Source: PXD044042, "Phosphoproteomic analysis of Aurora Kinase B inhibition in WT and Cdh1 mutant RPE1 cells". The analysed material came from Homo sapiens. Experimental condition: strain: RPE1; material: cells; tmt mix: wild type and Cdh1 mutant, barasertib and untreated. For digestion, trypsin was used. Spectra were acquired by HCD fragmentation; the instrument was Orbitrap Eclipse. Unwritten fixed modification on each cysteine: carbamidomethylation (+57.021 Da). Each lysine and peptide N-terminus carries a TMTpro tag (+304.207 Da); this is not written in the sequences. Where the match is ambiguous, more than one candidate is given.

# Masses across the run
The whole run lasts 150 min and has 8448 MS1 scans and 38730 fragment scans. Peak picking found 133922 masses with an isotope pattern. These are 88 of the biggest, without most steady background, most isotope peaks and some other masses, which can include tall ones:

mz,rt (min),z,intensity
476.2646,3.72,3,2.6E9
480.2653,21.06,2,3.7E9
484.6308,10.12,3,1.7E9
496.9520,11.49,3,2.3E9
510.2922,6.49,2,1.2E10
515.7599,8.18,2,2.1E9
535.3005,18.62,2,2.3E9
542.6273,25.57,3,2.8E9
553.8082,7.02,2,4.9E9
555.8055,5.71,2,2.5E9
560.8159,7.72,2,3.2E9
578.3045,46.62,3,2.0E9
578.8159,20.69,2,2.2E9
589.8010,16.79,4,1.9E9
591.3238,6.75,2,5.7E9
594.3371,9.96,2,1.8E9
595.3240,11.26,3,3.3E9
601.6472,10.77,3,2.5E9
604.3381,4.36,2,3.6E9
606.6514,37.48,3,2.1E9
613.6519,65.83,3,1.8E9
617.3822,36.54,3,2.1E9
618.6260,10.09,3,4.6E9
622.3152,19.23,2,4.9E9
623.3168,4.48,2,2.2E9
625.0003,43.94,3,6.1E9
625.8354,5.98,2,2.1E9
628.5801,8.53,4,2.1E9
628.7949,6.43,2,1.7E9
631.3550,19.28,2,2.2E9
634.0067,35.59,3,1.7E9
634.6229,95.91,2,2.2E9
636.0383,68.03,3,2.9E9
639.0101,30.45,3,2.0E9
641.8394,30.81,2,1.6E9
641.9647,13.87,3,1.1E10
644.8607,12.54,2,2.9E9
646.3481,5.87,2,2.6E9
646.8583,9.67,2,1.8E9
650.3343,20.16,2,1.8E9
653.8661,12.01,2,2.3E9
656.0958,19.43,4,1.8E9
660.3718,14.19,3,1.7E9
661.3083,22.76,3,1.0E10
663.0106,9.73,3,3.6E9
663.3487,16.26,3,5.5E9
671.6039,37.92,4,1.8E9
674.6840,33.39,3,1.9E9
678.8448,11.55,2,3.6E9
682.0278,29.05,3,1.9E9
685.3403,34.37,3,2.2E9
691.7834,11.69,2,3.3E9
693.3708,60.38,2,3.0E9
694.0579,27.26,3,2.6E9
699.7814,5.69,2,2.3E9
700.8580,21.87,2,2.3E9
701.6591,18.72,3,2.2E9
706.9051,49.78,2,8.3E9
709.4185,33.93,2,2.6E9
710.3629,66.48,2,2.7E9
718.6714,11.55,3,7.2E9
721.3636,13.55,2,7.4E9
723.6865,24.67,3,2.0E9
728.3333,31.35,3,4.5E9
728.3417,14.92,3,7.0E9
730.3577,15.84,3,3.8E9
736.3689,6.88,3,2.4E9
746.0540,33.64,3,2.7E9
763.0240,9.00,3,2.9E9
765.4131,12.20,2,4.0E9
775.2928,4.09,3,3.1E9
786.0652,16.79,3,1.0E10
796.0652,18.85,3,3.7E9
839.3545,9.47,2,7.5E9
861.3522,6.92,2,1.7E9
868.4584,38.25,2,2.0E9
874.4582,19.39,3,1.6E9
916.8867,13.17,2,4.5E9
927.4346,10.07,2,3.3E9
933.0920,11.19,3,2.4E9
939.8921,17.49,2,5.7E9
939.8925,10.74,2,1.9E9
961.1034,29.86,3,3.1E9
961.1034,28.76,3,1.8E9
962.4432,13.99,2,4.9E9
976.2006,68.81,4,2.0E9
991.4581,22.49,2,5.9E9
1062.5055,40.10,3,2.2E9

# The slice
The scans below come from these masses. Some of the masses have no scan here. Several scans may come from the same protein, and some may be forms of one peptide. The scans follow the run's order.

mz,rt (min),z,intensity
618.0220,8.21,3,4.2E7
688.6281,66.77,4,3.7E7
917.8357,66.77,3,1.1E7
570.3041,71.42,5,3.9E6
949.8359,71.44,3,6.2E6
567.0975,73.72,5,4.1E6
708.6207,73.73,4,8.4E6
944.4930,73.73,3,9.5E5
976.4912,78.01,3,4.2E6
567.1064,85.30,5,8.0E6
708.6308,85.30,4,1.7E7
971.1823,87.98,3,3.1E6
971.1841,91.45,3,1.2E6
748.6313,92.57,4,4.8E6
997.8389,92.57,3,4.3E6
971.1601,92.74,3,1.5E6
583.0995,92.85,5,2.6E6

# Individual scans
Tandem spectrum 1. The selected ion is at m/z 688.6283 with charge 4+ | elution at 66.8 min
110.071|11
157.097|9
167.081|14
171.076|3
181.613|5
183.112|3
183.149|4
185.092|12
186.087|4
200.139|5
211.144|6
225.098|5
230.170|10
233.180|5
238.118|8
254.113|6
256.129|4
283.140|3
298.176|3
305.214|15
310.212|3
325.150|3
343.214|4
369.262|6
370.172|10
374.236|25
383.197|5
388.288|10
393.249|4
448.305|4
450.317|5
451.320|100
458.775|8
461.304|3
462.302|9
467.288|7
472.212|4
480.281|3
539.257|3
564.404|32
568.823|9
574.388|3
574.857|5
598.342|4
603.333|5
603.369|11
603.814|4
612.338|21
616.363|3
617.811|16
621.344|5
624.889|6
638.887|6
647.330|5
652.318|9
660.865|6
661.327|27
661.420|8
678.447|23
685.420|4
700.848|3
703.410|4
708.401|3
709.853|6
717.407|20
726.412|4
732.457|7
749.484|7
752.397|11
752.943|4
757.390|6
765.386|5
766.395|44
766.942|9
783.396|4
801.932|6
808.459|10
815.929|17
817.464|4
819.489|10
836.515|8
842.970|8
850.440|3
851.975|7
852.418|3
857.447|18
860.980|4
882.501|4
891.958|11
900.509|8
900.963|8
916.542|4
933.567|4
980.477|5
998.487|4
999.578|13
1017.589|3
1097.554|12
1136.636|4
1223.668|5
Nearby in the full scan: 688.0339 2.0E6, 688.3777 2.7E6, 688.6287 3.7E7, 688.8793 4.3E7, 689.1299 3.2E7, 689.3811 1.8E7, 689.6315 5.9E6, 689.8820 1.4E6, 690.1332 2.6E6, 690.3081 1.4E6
Assigned peaks: 451.320 [y1], 564.404 [y2], 678.447 [y3], 749.484 [y4], 836.515 [y5], 933.567 [y6], 467.288 [y6²⁺], 472.212 [b1], 783.396 [b4], 998.487 [b6], 1097.554 [b7], 617.811 [b8²⁺], 661.327 [b9²⁺], 709.853 [b10²⁺], 766.395 [b11²⁺], 815.929 [b12²⁺], 661.420 [y3-NH3], 732.457 [y4-NH3], 819.489 [y5-NH3], 916.542 [y6-NH3], 458.775 [y6-NH3²⁺], 685.420 [b4-H3PO4], 765.386 [b4-H2O], 852.418 [b5-H2O], 900.509 [b6-H3PO4], 980.477 [b6-H2O], 999.578 [b7-H3PO4], 1136.636 [b8-H3PO4], 568.823 [b8-H3PO4²⁺], 1223.668 [b9-H3PO4], 612.338 [b9-H3PO4²⁺], 652.318 [b9-H2O²⁺], 660.865 [b10-H3PO4²⁺], 700.848 [b10-H2O²⁺], 717.407 [b11-H3PO4²⁺], 757.390 [b11-H2O²⁺], 766.942 [b12-H3PO4²⁺], 817.464 [b13-H3PO4²⁺], 857.447 [b13-H2O²⁺], 860.980 [b14-H3PO4²⁺], 900.963 [b14-H2O²⁺], 157.097 [internal-SP-CO], 167.081 [internal-SP-H2O], 183.149 [internal-PL-CO], 185.092 [internal-SP], 186.087 [internal-AN], 211.144 [internal-PL], 225.098 [internal-HS], 238.118 [internal-PSA-H2O], 256.129 [internal-PSA], 298.176 [internal-SPL], 310.212 [internal-PLV], 370.172 [internal-PSAN], 110.071 [immonium H], 305.214 [tag ion]
Putative IDs:
#1 S(+79.97)PTLSQVHSPLVTSPSANLK (confidence 99%)

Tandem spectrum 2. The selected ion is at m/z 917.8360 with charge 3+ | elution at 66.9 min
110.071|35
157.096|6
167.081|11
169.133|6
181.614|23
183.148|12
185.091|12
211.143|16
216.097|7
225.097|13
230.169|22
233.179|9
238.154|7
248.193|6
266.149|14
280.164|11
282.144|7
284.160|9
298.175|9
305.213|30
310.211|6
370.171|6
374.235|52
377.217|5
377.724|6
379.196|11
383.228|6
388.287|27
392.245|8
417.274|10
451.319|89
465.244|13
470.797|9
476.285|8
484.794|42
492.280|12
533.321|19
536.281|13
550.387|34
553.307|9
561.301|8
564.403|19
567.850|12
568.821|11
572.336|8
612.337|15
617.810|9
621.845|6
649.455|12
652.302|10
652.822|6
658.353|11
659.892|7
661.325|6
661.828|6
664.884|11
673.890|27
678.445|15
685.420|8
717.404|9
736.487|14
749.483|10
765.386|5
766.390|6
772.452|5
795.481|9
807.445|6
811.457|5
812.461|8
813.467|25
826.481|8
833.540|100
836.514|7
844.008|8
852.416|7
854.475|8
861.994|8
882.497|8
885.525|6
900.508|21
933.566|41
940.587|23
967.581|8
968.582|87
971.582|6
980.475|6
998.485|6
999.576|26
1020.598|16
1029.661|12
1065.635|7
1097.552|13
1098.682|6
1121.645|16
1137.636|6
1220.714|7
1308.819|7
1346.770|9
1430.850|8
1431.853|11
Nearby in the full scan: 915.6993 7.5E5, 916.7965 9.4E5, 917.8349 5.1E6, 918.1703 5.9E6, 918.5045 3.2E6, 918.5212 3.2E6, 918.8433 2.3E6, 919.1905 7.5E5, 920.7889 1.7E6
The same neutral mass as scan 1, in a different charge state and at about the same time. The peaks in common include scan 1's b9²⁺, b11²⁺, y1, y2, y3, y4, y5 and y6.
Assigned peaks: 451.319 [y1], 564.403 [y2], 678.445 [y3], 749.483 [y4], 836.514 [y5], 933.566 [y6], 1020.598 [y7], 1121.645 [y8], 1220.714 [y9], 1430.850 [y11], 998.485 [b6], 1097.552 [b7], 617.810 [b8²⁺], 661.325 [b9²⁺], 766.390 [b11²⁺], 572.336 [b3-H3PO4], 652.302 [b3-H2O], 685.420 [b4-H3PO4], 765.386 [b4-H2O], 772.452 [b5-H3PO4], 852.416 [b5-H2O], 900.508 [b6-H3PO4], 980.475 [b6-H2O], 999.576 [b7-H3PO4], 568.821 [b8-H3PO4²⁺], 612.337 [b9-H3PO4²⁺], 717.404 [b11-H3PO4²⁺], 280.164 [internal-SPL-H2O], 298.175 [internal-SPL], 310.211 [internal-PLV], 370.171 [internal-PSAN], 110.071 [immonium H], 305.213 [tag ion], 661.828 [b9²⁺ 13C], 1431.853 [y11 13C]
Putative IDs:
#1 S(+79.97)PTLSQVHSPLVTSPSANLK (confidence 95%)

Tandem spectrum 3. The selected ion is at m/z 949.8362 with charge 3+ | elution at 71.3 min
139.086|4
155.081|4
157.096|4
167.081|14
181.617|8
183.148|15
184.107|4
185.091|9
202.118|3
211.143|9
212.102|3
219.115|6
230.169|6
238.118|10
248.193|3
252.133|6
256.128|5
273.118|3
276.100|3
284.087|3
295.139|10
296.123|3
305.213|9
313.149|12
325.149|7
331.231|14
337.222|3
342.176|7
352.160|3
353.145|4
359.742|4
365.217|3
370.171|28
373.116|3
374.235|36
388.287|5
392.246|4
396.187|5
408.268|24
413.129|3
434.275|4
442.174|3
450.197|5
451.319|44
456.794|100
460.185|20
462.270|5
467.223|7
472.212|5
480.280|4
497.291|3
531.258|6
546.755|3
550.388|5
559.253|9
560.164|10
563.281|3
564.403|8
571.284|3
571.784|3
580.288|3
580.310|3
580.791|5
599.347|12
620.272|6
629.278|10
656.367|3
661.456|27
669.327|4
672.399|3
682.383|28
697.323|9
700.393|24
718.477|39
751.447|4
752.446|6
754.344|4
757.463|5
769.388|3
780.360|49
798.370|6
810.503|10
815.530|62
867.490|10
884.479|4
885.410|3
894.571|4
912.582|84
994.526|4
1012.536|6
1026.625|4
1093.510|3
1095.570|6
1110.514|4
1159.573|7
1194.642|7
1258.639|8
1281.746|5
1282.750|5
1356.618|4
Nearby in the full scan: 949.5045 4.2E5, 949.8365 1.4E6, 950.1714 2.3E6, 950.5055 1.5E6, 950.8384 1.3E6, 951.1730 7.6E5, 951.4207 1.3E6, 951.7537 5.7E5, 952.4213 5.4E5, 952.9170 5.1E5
Assigned peaks: 451.319 [y1], 564.403 [y2], 661.456 [y3], 331.231 [y3²⁺], 718.477 [y4], 359.742 [y4²⁺], 815.530 [y5], 408.268 [y5²⁺], 912.582 [y6], 456.794 [y6²⁺], 1026.625 [y7], 1281.746 [y10], 472.212 [b1], 697.323 [b3], 798.370 [b4], 1110.514 [b7], 1356.618 [b9], 599.347 [b3-H3PO4], 700.393 [b4-H3PO4], 780.360 [b4-H2O], 884.479 [b6-H3PO4], 1012.536 [b7-H3PO4], 1159.573 [b8-H3PO4], 1258.639 [b9-H3PO4], 669.327 [a3], 155.081 [internal-PG], 157.096 [internal-PS-CO], 167.081 [internal-PS-H2O], 183.148 [internal-PL-CO], 184.107 [internal-NP-CO], 185.091 [internal-PS], 211.143 [internal-PL], 212.102 [internal-NP], 238.118 [internal-PSA-H2O], 252.133 [internal-PPG], 256.128 [internal-PSA], 273.118 [internal-SAN], 276.100 [internal-QM(+15.99)], 295.139 [internal-PSQ-H2O], 313.149 [internal-PSQ], 365.217 [internal-PGPL], 370.171 [internal-PSAN], 460.185 [internal-PSQM(+15.99)], 462.270 [internal-PPGPL], 467.223 [internal-PSANP], 559.253 [internal-PSQM(+15.99)V], 580.310 [internal-PLPSAN], 305.213 [tag ion], 1282.750 [y10 13C]
Putative IDs:
#1 S(+79.97)PQTPSQM(+15.99)VPLPSANPPGPLK (confidence 99%)

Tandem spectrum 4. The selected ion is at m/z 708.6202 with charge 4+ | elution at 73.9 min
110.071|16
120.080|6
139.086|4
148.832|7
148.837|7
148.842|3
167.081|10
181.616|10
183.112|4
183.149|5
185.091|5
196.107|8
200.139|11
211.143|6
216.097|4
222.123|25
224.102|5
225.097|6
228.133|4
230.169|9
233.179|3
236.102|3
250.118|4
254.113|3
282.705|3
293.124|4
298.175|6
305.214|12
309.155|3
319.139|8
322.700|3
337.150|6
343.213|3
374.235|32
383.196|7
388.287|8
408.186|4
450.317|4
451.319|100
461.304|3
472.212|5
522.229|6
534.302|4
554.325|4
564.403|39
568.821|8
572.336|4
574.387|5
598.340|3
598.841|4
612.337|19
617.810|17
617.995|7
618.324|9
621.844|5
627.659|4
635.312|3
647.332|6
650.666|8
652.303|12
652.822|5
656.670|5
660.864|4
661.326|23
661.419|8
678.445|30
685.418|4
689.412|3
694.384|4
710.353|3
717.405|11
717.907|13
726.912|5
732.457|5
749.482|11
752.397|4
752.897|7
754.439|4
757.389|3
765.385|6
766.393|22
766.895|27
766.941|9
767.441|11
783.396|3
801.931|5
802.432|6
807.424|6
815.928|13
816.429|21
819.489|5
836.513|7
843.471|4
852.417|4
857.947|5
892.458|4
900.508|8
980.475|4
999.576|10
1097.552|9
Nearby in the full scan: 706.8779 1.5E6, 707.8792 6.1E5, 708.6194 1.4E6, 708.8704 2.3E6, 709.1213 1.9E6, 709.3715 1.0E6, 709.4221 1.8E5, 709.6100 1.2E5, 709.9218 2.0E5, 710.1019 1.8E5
Compared with scan 2, this peptide measures about 79.97 Da heavier. Shared peaks include that scan's b8²⁺, b9²⁺, b11²⁺, y1, y2, y3, y4 and y5.
Assigned peaks: 451.319 [y1], 564.403 [y2], 282.705 [y2²⁺], 678.445 [y3], 749.482 [y4], 836.513 [y5], 472.212 [b1], 783.396 [b4], 1097.552 [b7], 617.810 [b8²⁺], 661.326 [b9²⁺], 766.393 [b11²⁺], 815.928 [b12²⁺], 661.419 [y3-NH3], 732.457 [y4-NH3], 819.489 [y5-NH3], 572.336 [b3-H3PO4], 652.303 [b3-H2O], 685.418 [b4-H3PO4], 765.385 [b4-H2O], 852.417 [b5-H2O], 900.508 [b6-H3PO4], 980.475 [b6-H2O], 999.576 [b7-H3PO4], 568.821 [b8-H3PO4²⁺], 612.337 [b9-H3PO4²⁺], 660.864 [b10-H3PO4²⁺], 717.405 [b11-H3PO4²⁺], 757.389 [b11-H2O²⁺], 766.941 [b12-H3PO4²⁺], 857.947 [b13-NH3²⁺], 167.081 [internal-SP-H2O], 183.149 [internal-PL-CO], 185.091 [internal-SP], 200.139 [internal-QV-CO], 211.143 [internal-PL], 216.097 [internal-SQ], 225.097 [internal-HS], 228.133 [internal-QV], 298.175 [internal-SPL], 110.071 [immonium H], 305.214 [tag ion], 717.907 [b11-H3PO4²⁺ 13C], 766.895 [b11²⁺ 13C], 767.441 [b12-H3PO4²⁺ 13C], 816.429 [b12²⁺ 13C]
Putative IDs:
#1 S(+79.97)PTLSQVHSPLVTS(+79.97)PSANLK (confidence 90%)
#2 S(+79.97)PTLSQVHSPLVT(+79.97)SPSANLK (confidence 10%)
The peaks do not settle the modification site.

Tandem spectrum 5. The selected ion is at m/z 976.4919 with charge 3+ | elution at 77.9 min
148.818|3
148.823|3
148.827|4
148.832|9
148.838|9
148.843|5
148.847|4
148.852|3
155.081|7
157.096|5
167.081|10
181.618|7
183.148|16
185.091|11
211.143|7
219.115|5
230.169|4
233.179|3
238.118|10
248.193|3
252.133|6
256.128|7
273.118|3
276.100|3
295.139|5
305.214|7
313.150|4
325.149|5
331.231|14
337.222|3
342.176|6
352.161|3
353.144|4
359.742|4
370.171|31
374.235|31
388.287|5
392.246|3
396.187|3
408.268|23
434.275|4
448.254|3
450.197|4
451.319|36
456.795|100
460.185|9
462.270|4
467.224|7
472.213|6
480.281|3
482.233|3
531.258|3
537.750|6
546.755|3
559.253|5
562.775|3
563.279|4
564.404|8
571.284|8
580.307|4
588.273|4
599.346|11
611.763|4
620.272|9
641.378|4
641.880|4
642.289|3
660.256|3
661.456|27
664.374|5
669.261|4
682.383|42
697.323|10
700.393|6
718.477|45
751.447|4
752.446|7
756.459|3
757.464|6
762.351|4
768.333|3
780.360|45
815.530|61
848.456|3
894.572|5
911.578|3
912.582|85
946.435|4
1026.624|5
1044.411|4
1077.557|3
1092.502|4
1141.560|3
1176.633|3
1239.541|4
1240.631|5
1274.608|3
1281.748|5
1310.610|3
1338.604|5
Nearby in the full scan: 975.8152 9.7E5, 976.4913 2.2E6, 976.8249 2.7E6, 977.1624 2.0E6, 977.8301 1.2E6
Compared with scan 3, this peptide measures about 79.97 Da heavier. Recurring here: scan 3's y4, y4²⁺, y5, y5²⁺, y6, y6²⁺, y7 and y10.
Assigned peaks: 451.319 [y1], 564.404 [y2], 661.456 [y3], 331.231 [y3²⁺], 718.477 [y4], 359.742 [y4²⁺], 815.530 [y5], 408.268 [y5²⁺], 912.582 [y6], 456.795 [y6²⁺], 1026.624 [y7], 1281.748 [y10], 641.378 [y10²⁺], 472.213 [b1], 697.323 [b3], 599.346 [b3-H3PO4], 780.360 [b4-H3PO4], 1044.411 [b6-H2O], 1092.502 [b7-H3PO4], 1239.541 [b8-H3PO4], 1338.604 [b9-H3PO4], 155.081 [internal-PG], 157.096 [internal-PS-CO], 167.081 [internal-PS-H2O], 183.148 [internal-PL-CO], 185.091 [internal-PS], 211.143 [internal-PL], 238.118 [internal-PSA-H2O], 252.133 [internal-PPG], 256.128 [internal-PSA], 273.118 [internal-SAN], 276.100 [internal-QM(+15.99)], 295.139 [internal-PSQ-H2O], 313.150 [internal-PSQ], 370.171 [internal-PSAN], 460.185 [internal-PSQM(+15.99)], 462.270 [internal-PPGPL], 467.224 [internal-PSANP], 559.253 [internal-PSQM(+15.99)V], 580.307 [internal-PLPSAN], 305.214 [tag ion], 641.880 [y10²⁺ 13C]
Putative IDs:
#1 S(+79.97)PQT(+79.97)PSQM(+15.99)VPLPSANPPGPLK (confidence 75%)
#2 S(+79.97)PQTPS(+79.97)QM(+15.99)VPLPSANPPGPLK (confidence 25%)
The peaks do not settle the modification site.

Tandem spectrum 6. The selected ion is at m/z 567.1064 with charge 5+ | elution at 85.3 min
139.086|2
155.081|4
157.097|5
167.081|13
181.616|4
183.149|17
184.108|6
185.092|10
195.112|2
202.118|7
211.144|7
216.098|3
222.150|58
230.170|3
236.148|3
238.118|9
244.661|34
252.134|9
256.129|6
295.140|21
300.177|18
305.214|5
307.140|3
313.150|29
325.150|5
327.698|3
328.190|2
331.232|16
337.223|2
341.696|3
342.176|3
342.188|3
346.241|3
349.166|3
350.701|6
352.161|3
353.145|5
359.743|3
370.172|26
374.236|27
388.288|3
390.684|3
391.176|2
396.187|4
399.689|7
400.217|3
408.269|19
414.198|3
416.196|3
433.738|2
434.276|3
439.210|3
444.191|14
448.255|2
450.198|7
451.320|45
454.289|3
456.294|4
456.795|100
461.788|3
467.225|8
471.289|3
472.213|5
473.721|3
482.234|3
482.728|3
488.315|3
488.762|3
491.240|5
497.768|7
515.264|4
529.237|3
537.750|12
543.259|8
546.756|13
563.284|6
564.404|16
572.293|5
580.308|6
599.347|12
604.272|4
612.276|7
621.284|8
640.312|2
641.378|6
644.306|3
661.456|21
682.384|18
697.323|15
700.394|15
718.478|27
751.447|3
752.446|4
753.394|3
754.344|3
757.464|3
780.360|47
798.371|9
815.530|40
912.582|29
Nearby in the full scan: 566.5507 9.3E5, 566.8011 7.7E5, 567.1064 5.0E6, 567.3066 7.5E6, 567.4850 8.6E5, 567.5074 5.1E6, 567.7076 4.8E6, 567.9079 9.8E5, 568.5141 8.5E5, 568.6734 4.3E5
Relative to scan 3, the neutral mass is about 15.99 Da lighter. Shared peaks include scan 3's y3, y3²⁺, y4, y4²⁺, y5, y5²⁺, y6 and y6²⁺.
Assigned peaks: 451.320 [y1], 564.404 [y2], 661.456 [y3], 331.232 [y3²⁺], 718.478 [y4], 359.743 [y4²⁺], 815.530 [y5], 408.269 [y5²⁺], 912.582 [y6], 456.795 [y6²⁺], 641.378 [y10²⁺], 472.213 [b1], 697.323 [b3], 798.371 [b4], 471.289 [b2-H3PO4], 599.347 [b3-H3PO4], 700.394 [b4-H3PO4], 780.360 [b4-H2O], 155.081 [internal-PG], 157.097 [internal-PS-CO], 167.081 [internal-PS-H2O], 183.149 [internal-PL-CO], 185.092 [internal-PS], 195.112 [internal-PP], 211.144 [internal-PL], 216.098 [internal-SQ], 238.118 [internal-PSA-H2O], 252.134 [internal-PPG], 256.129 [internal-PSA], 295.140 [internal-PSQ-H2O], 313.150 [internal-PSQ], 370.172 [internal-PSAN], 414.198 [internal-QTPS], 444.191 [internal-PSQM], 467.225 [internal-PSANP], 543.259 [internal-PSQMV], 580.308 [internal-PLPSAN], 640.312 [internal-PSQMVP], 305.214 [tag ion]
Putative IDs:
#1 S(+79.97)PQTPSQMVPLPSANPPGPLK (confidence 99%)

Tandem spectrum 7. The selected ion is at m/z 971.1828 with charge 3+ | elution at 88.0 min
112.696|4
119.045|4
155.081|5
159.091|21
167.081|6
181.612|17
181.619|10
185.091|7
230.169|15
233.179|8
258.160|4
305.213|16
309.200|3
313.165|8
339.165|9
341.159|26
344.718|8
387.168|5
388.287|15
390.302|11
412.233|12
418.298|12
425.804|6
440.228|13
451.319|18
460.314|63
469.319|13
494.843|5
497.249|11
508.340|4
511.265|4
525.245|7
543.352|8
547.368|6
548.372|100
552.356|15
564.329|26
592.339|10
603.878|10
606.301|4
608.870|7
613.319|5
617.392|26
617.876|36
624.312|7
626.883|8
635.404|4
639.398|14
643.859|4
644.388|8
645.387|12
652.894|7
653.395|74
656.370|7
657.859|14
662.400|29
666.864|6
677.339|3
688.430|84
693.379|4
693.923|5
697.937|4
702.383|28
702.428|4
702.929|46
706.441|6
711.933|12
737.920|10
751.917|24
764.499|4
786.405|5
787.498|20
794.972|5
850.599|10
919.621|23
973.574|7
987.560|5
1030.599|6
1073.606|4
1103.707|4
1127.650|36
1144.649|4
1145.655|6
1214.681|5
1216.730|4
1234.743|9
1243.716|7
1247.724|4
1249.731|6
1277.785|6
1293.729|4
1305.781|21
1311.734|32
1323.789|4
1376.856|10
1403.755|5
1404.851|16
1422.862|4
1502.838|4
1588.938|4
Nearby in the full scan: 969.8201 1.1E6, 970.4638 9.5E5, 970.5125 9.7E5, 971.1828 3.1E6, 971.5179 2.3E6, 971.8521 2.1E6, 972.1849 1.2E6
Assigned peaks: 451.319 [y1], 548.372 [y2], 786.405 [y4], 613.319 [y8²⁺], 418.298 [b1], 850.599 [b2], 425.804 [b2²⁺], 666.864 [b6²⁺], 1403.755 [b7], 702.383 [b7²⁺], 1502.838 [b8], 751.917 [b8²⁺], 617.392 [y3-H3PO4], 309.200 [y3-H3PO4²⁺], 688.430 [y4-H3PO4], 344.718 [y4-H3PO4²⁺], 787.498 [y5-H3PO4], 973.574 [y6-H3PO4], 1030.599 [y7-H3PO4], 1127.650 [y8-H3PO4], 564.329 [y8-H3PO4²⁺], 1214.681 [y9-H3PO4], 1311.734 [y10-H3PO4], 656.370 [y10-H3PO4²⁺], 919.621 [b3-H3PO4], 460.314 [b3-H3PO4²⁺], 1103.707 [b5-H3PO4], 552.356 [b5-H3PO4²⁺], 592.339 [b5-H2O²⁺], 1234.743 [b6-H3PO4], 617.876 [b6-H3PO4²⁺], 657.859 [b6-H2O²⁺], 1305.781 [b7-H3PO4], 653.395 [b7-H3PO4²⁺], 693.379 [b7-H2O²⁺], 1404.851 [b8-H3PO4], 702.929 [b8-H3PO4²⁺], 1588.938 [b10-H3PO4], 794.972 [b10-H3PO4²⁺], 390.302 [a1], 155.081 [internal-PG], 167.081 [internal-PS-H2O], 185.091 [internal-PS], 339.165 [internal-PSPG], 341.159 [internal-PGW], 387.168 [internal-PSMA], 440.228 [internal-PGWV], 511.265 [internal-PGWVA], 525.245 [internal-PSPGW], 624.312 [internal-PSPGWV], 159.091 [immonium W], 305.213 [tag ion]
Putative IDs:
#1 LKS(+79.97)PSMAVPSPGWVAS(+79.97)PK (confidence 90%)
#2 LKSPS(+79.97)MAVPSPGWVAS(+79.97)PK (confidence 10%)
The peaks do not settle the modification site.

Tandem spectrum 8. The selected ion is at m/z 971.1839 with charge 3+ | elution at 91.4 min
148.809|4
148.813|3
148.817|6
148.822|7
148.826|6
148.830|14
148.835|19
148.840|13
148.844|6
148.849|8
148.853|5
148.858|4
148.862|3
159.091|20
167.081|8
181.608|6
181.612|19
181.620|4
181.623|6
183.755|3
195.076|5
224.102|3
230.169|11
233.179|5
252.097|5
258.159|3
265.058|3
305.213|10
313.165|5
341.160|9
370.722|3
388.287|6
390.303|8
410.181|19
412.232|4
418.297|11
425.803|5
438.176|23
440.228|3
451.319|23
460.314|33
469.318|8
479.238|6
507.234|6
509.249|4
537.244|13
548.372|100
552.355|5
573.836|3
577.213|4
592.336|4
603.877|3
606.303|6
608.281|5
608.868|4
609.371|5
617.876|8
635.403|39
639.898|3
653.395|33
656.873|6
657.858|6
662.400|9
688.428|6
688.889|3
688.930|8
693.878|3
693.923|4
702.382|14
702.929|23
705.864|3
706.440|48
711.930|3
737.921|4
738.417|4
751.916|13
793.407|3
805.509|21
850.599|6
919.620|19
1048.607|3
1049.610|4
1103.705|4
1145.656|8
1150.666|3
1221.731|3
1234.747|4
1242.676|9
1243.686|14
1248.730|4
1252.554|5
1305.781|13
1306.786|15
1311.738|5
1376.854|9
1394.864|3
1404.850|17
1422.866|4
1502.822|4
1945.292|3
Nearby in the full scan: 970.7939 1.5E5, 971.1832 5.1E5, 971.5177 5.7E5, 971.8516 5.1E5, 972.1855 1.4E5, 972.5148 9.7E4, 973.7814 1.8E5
Same precursor as scan 7, but 3 min later. A modification may sit on another residue here, which would move the fragments between the two sites. Shared peaks include scan 7's b1, b2, b2²⁺, b7²⁺, b8, b8²⁺, y1 and y2.
Assigned peaks: 451.319 [y1], 548.372 [y2], 635.403 [y3], 706.440 [y4], 805.509 [y5], 1048.607 [y7], 1145.656 [y8], 418.297 [b1], 850.599 [b2], 425.803 [b2²⁺], 702.382 [b7²⁺], 1502.822 [b8], 751.916 [b8²⁺], 688.428 [y4-H2O], 1311.738 [y10-H3PO4], 919.620 [b3-H3PO4], 460.314 [b3-H3PO4²⁺], 1103.705 [b5-H3PO4], 552.355 [b5-H3PO4²⁺], 592.336 [b5-H2O²⁺], 1234.747 [b6-H3PO4], 617.876 [b6-H3PO4²⁺], 657.858 [b6-H2O²⁺], 1305.781 [b7-H3PO4], 653.395 [b7-H3PO4²⁺], 1404.850 [b8-H3PO4], 702.929 [b8-H3PO4²⁺], 390.303 [a1], 265.058 [internal-S(+79.97)P], 341.160 [internal-PGW], 440.228 [internal-PGWV], 159.091 [immonium W], 305.213 [tag ion], 1049.610 [y7 13C], 1306.786 [b7-H3PO4 13C]
Putative IDs:
#1 LKS(+79.97)PSMAVPS(+79.97)PGWVASPK (confidence 90%)
#2 LKSPS(+79.97)MAVPS(+79.97)PGWVASPK (confidence 10%)
The peaks do not settle the modification site.

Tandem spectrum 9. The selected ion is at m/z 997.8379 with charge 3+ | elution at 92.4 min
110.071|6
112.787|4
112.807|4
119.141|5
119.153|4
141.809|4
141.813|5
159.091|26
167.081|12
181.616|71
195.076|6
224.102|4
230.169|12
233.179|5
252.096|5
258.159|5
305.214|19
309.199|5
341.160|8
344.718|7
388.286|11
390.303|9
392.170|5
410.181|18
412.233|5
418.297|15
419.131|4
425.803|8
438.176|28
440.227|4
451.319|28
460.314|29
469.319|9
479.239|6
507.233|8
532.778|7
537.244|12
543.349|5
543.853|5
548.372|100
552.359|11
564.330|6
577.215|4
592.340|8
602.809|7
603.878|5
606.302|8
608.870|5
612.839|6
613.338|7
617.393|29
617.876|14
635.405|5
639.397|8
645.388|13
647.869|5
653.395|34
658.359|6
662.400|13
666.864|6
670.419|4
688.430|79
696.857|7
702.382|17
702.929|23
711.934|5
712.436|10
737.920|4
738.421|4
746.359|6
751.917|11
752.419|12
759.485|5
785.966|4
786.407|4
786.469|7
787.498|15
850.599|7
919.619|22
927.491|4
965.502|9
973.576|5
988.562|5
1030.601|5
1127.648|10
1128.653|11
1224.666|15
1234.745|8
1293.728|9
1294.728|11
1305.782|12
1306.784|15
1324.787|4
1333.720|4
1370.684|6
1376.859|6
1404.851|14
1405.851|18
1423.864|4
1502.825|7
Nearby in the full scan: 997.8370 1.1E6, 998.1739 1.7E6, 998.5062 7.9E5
Against scan 8, the neutral mass is about 79.96 Da heavier. The peaks in common include that scan's b1, b2, b2²⁺, b7²⁺, b8, b8²⁺, y1 and y2. Moved by the same mass: scan 8's y4 to 786.407.
Assigned peaks: 451.319 [y1], 548.372 [y2], 786.407 [y4], 418.297 [b1], 850.599 [b2], 425.803 [b2²⁺], 666.864 [b6²⁺], 702.382 [b7²⁺], 1502.825 [b8], 751.917 [b8²⁺], 617.393 [y3-H3PO4], 309.199 [y3-H3PO4²⁺], 688.430 [y4-H3PO4], 344.718 [y4-H3PO4²⁺], 787.498 [y5-H3PO4], 973.576 [y6-H3PO4], 1030.601 [y7-H3PO4], 1127.648 [y8-H3PO4], 564.330 [y8-H3PO4²⁺], 919.619 [b3-H3PO4], 460.314 [b3-H3PO4²⁺], 552.359 [b5-H3PO4²⁺], 592.340 [b5-H2O²⁺], 1234.745 [b6-H3PO4], 617.876 [b6-H3PO4²⁺], 1305.782 [b7-H3PO4], 653.395 [b7-H3PO4²⁺], 1404.851 [b8-H3PO4], 702.929 [b8-H3PO4²⁺], 390.303 [a1], 341.160 [internal-PGW], 419.131 [internal-PS(+79.97)PG], 440.227 [internal-PGWV], 159.091 [immonium W], 305.214 [tag ion], 752.419 [b8²⁺ 13C], 1128.653 [y8-H3PO4 13C], 1306.784 [b7-H3PO4 13C], 1405.851 [b8-H3PO4 13C]
Putative IDs:
#1 LKS(+79.97)PSMAVPS(+79.97)PGWVAS(+79.97)PK (confidence 95%)

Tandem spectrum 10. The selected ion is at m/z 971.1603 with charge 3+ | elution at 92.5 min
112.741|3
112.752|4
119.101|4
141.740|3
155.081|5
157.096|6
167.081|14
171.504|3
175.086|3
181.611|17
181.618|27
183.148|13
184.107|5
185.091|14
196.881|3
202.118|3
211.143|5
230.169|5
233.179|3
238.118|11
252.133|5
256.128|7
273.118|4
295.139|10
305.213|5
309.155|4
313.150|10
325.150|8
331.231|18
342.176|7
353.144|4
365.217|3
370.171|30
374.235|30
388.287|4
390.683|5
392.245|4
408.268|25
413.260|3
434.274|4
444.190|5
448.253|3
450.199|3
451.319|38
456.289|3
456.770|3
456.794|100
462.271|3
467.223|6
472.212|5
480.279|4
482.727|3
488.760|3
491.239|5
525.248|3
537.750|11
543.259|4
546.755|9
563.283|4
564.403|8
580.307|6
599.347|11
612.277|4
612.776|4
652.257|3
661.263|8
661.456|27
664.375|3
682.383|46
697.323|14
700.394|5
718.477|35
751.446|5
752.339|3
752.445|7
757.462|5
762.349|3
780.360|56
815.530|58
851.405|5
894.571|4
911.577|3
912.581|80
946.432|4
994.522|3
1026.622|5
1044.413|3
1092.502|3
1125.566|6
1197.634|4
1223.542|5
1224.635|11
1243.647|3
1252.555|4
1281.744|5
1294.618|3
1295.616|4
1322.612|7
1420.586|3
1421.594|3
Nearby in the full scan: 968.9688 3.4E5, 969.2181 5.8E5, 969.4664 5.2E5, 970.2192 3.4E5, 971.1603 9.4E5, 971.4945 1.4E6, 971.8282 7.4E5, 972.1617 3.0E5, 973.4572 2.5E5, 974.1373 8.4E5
Compared with scan 6, the neutral mass is about 79.96 Da heavier. Shared peaks include scan 6's y2, y3, y3²⁺, y4, y5, y5²⁺, y6 and y6²⁺.
Assigned peaks: 451.319 [y1], 564.403 [y2], 661.456 [y3], 331.231 [y3²⁺], 718.477 [y4], 815.530 [y5], 408.268 [y5²⁺], 912.581 [y6], 456.794 [y6²⁺], 1026.622 [y7], 1281.744 [y10], 472.212 [b1], 697.323 [b3], 1420.586 [b9], 599.347 [b3-H3PO4], 780.360 [b4-H3PO4], 1044.413 [b6-H2O], 1092.502 [b7-H3PO4], 1223.542 [b8-H3PO4], 1322.612 [b9-H3PO4], 155.081 [internal-PG], 157.096 [internal-PS-CO], 167.081 [internal-PS-H2O], 183.148 [internal-PL-CO], 185.091 [internal-PS], 211.143 [internal-PL], 238.118 [internal-PSA-H2O], 252.133 [internal-PPG], 256.128 [internal-PSA], 273.118 [internal-SAN], 295.139 [internal-PSQ-H2O], 309.155 [internal-NPP], 313.150 [internal-PSQ], 365.217 [internal-PGPL], 370.171 [internal-PSAN], 444.190 [internal-PSQM], 462.271 [internal-PPGPL], 467.223 [internal-PSANP], 543.259 [internal-PSQMV], 580.307 [internal-PLPSAN], 305.213 [tag ion], 1421.594 [b9 13C]
Putative IDs:
#1 S(+79.97)PQT(+79.97)PSQMVPLPSANPPGPLK (confidence 90%)
#2 S(+79.97)PQTPS(+79.97)QMVPLPSANPPGPLK (confidence 10%)
The peaks do not settle the modification site.

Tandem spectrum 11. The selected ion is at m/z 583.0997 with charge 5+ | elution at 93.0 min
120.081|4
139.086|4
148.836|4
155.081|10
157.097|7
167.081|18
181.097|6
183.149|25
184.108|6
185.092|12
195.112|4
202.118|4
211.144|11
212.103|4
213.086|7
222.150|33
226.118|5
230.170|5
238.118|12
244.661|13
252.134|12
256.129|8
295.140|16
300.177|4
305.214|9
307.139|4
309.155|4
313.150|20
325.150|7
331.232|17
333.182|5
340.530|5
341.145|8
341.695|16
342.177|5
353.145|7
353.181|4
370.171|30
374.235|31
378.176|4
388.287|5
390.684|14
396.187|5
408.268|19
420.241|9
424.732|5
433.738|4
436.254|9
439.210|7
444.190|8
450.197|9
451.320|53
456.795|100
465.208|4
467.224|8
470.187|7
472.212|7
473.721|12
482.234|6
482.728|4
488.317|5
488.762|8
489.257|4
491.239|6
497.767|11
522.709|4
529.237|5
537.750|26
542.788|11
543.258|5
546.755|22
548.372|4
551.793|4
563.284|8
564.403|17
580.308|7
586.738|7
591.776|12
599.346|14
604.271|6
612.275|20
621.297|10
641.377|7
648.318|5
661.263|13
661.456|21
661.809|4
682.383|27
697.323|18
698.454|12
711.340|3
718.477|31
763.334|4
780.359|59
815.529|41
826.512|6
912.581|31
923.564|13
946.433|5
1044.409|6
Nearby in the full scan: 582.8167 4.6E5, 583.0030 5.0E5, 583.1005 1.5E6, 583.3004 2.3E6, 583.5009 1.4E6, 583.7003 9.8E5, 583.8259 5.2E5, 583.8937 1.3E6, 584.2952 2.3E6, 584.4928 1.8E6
The same neutral mass as scan 10, at another charge and at about the same time. The peaks in common include that scan's y2, y3, y3²⁺, y4, y5, y5²⁺, y6 and y6²⁺.
Assigned peaks: 451.320 [y1], 564.403 [y2], 661.456 [y3], 331.232 [y3²⁺], 718.477 [y4], 815.529 [y5], 408.268 [y5²⁺], 912.581 [y6], 456.795 [y6²⁺], 641.377 [y10²⁺], 472.212 [b1], 697.323 [b3], 599.346 [b3-H3PO4], 780.359 [b4-H3PO4], 1044.409 [b6-H2O], 238.118 [internal-PSA-H2O], 252.134 [internal-PPG], 256.129 [internal-PSA], 295.140 [internal-PSQ-H2O], 309.155 [internal-NPP], 313.150 [internal-PSQ], 370.171 [internal-PSAN], 444.190 [internal-PSQM], 467.224 [internal-PSANP], 543.258 [internal-PSQMV], 580.308 [internal-PLPSAN], 305.214 [tag ion]
Putative IDs:
#1 S(+79.97)PQT(+79.97)PSQMVPLPSANPPGPLK (confidence 99%)

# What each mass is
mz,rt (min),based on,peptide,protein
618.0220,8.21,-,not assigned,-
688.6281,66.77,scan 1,S(+79.97)PTLSQVHSPLVTSPSANLK,BCL9L
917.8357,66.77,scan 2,S(+79.97)PTLSQVHSPLVTSPSANLK,BCL9L
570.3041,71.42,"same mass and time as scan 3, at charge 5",S(+79.97)PQTPSQM(+15.99)VPLPSANPPGPLK,BCL9L
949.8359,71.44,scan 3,S(+79.97)PQTPSQM(+15.99)VPLPSANPPGPLK,BCL9L
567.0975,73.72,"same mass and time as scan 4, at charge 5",S(+79.97)PTLSQVHSPLVTS(+79.97)PSANLK (site uncertain),BCL9L
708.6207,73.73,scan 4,S(+79.97)PTLSQVHSPLVTS(+79.97)PSANLK (site uncertain),BCL9L
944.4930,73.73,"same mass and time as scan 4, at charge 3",S(+79.97)PTLSQVHSPLVTS(+79.97)PSANLK (site uncertain),BCL9L
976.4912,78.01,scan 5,S(+79.97)PQT(+79.97)PSQM(+15.99)VPLPSANPPGPLK (site uncertain),BCL9L
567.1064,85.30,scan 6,S(+79.97)PQTPSQMVPLPSANPPGPLK,BCL9L
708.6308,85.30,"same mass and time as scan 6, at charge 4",S(+79.97)PQTPSQMVPLPSANPPGPLK,BCL9L
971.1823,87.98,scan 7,LKS(+79.97)PSMAVPSPGWVAS(+79.97)PK (site uncertain),BCL9L
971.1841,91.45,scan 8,LKS(+79.97)PSMAVPS(+79.97)PGWVASPK (site uncertain),BCL9L
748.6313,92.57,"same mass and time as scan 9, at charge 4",LKS(+79.97)PSMAVPS(+79.97)PGWVAS(+79.97)PK,BCL9L
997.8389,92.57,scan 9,LKS(+79.97)PSMAVPS(+79.97)PGWVAS(+79.97)PK,BCL9L
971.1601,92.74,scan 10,S(+79.97)PQT(+79.97)PSQMVPLPSANPPGPLK (site uncertain),BCL9L
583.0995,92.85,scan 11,S(+79.97)PQT(+79.97)PSQMVPLPSANPPGPLK,BCL9L

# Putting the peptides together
- Scans 1, 2, 3, 4, 5, 6, 7, 8, 9, 10 and 11: 3 peptides of B-cell CLL/lymphoma 9-like protein (BCL9L, Q86UU0). These scans cover residues 934-974 and 995-1012 of its 1499 residues.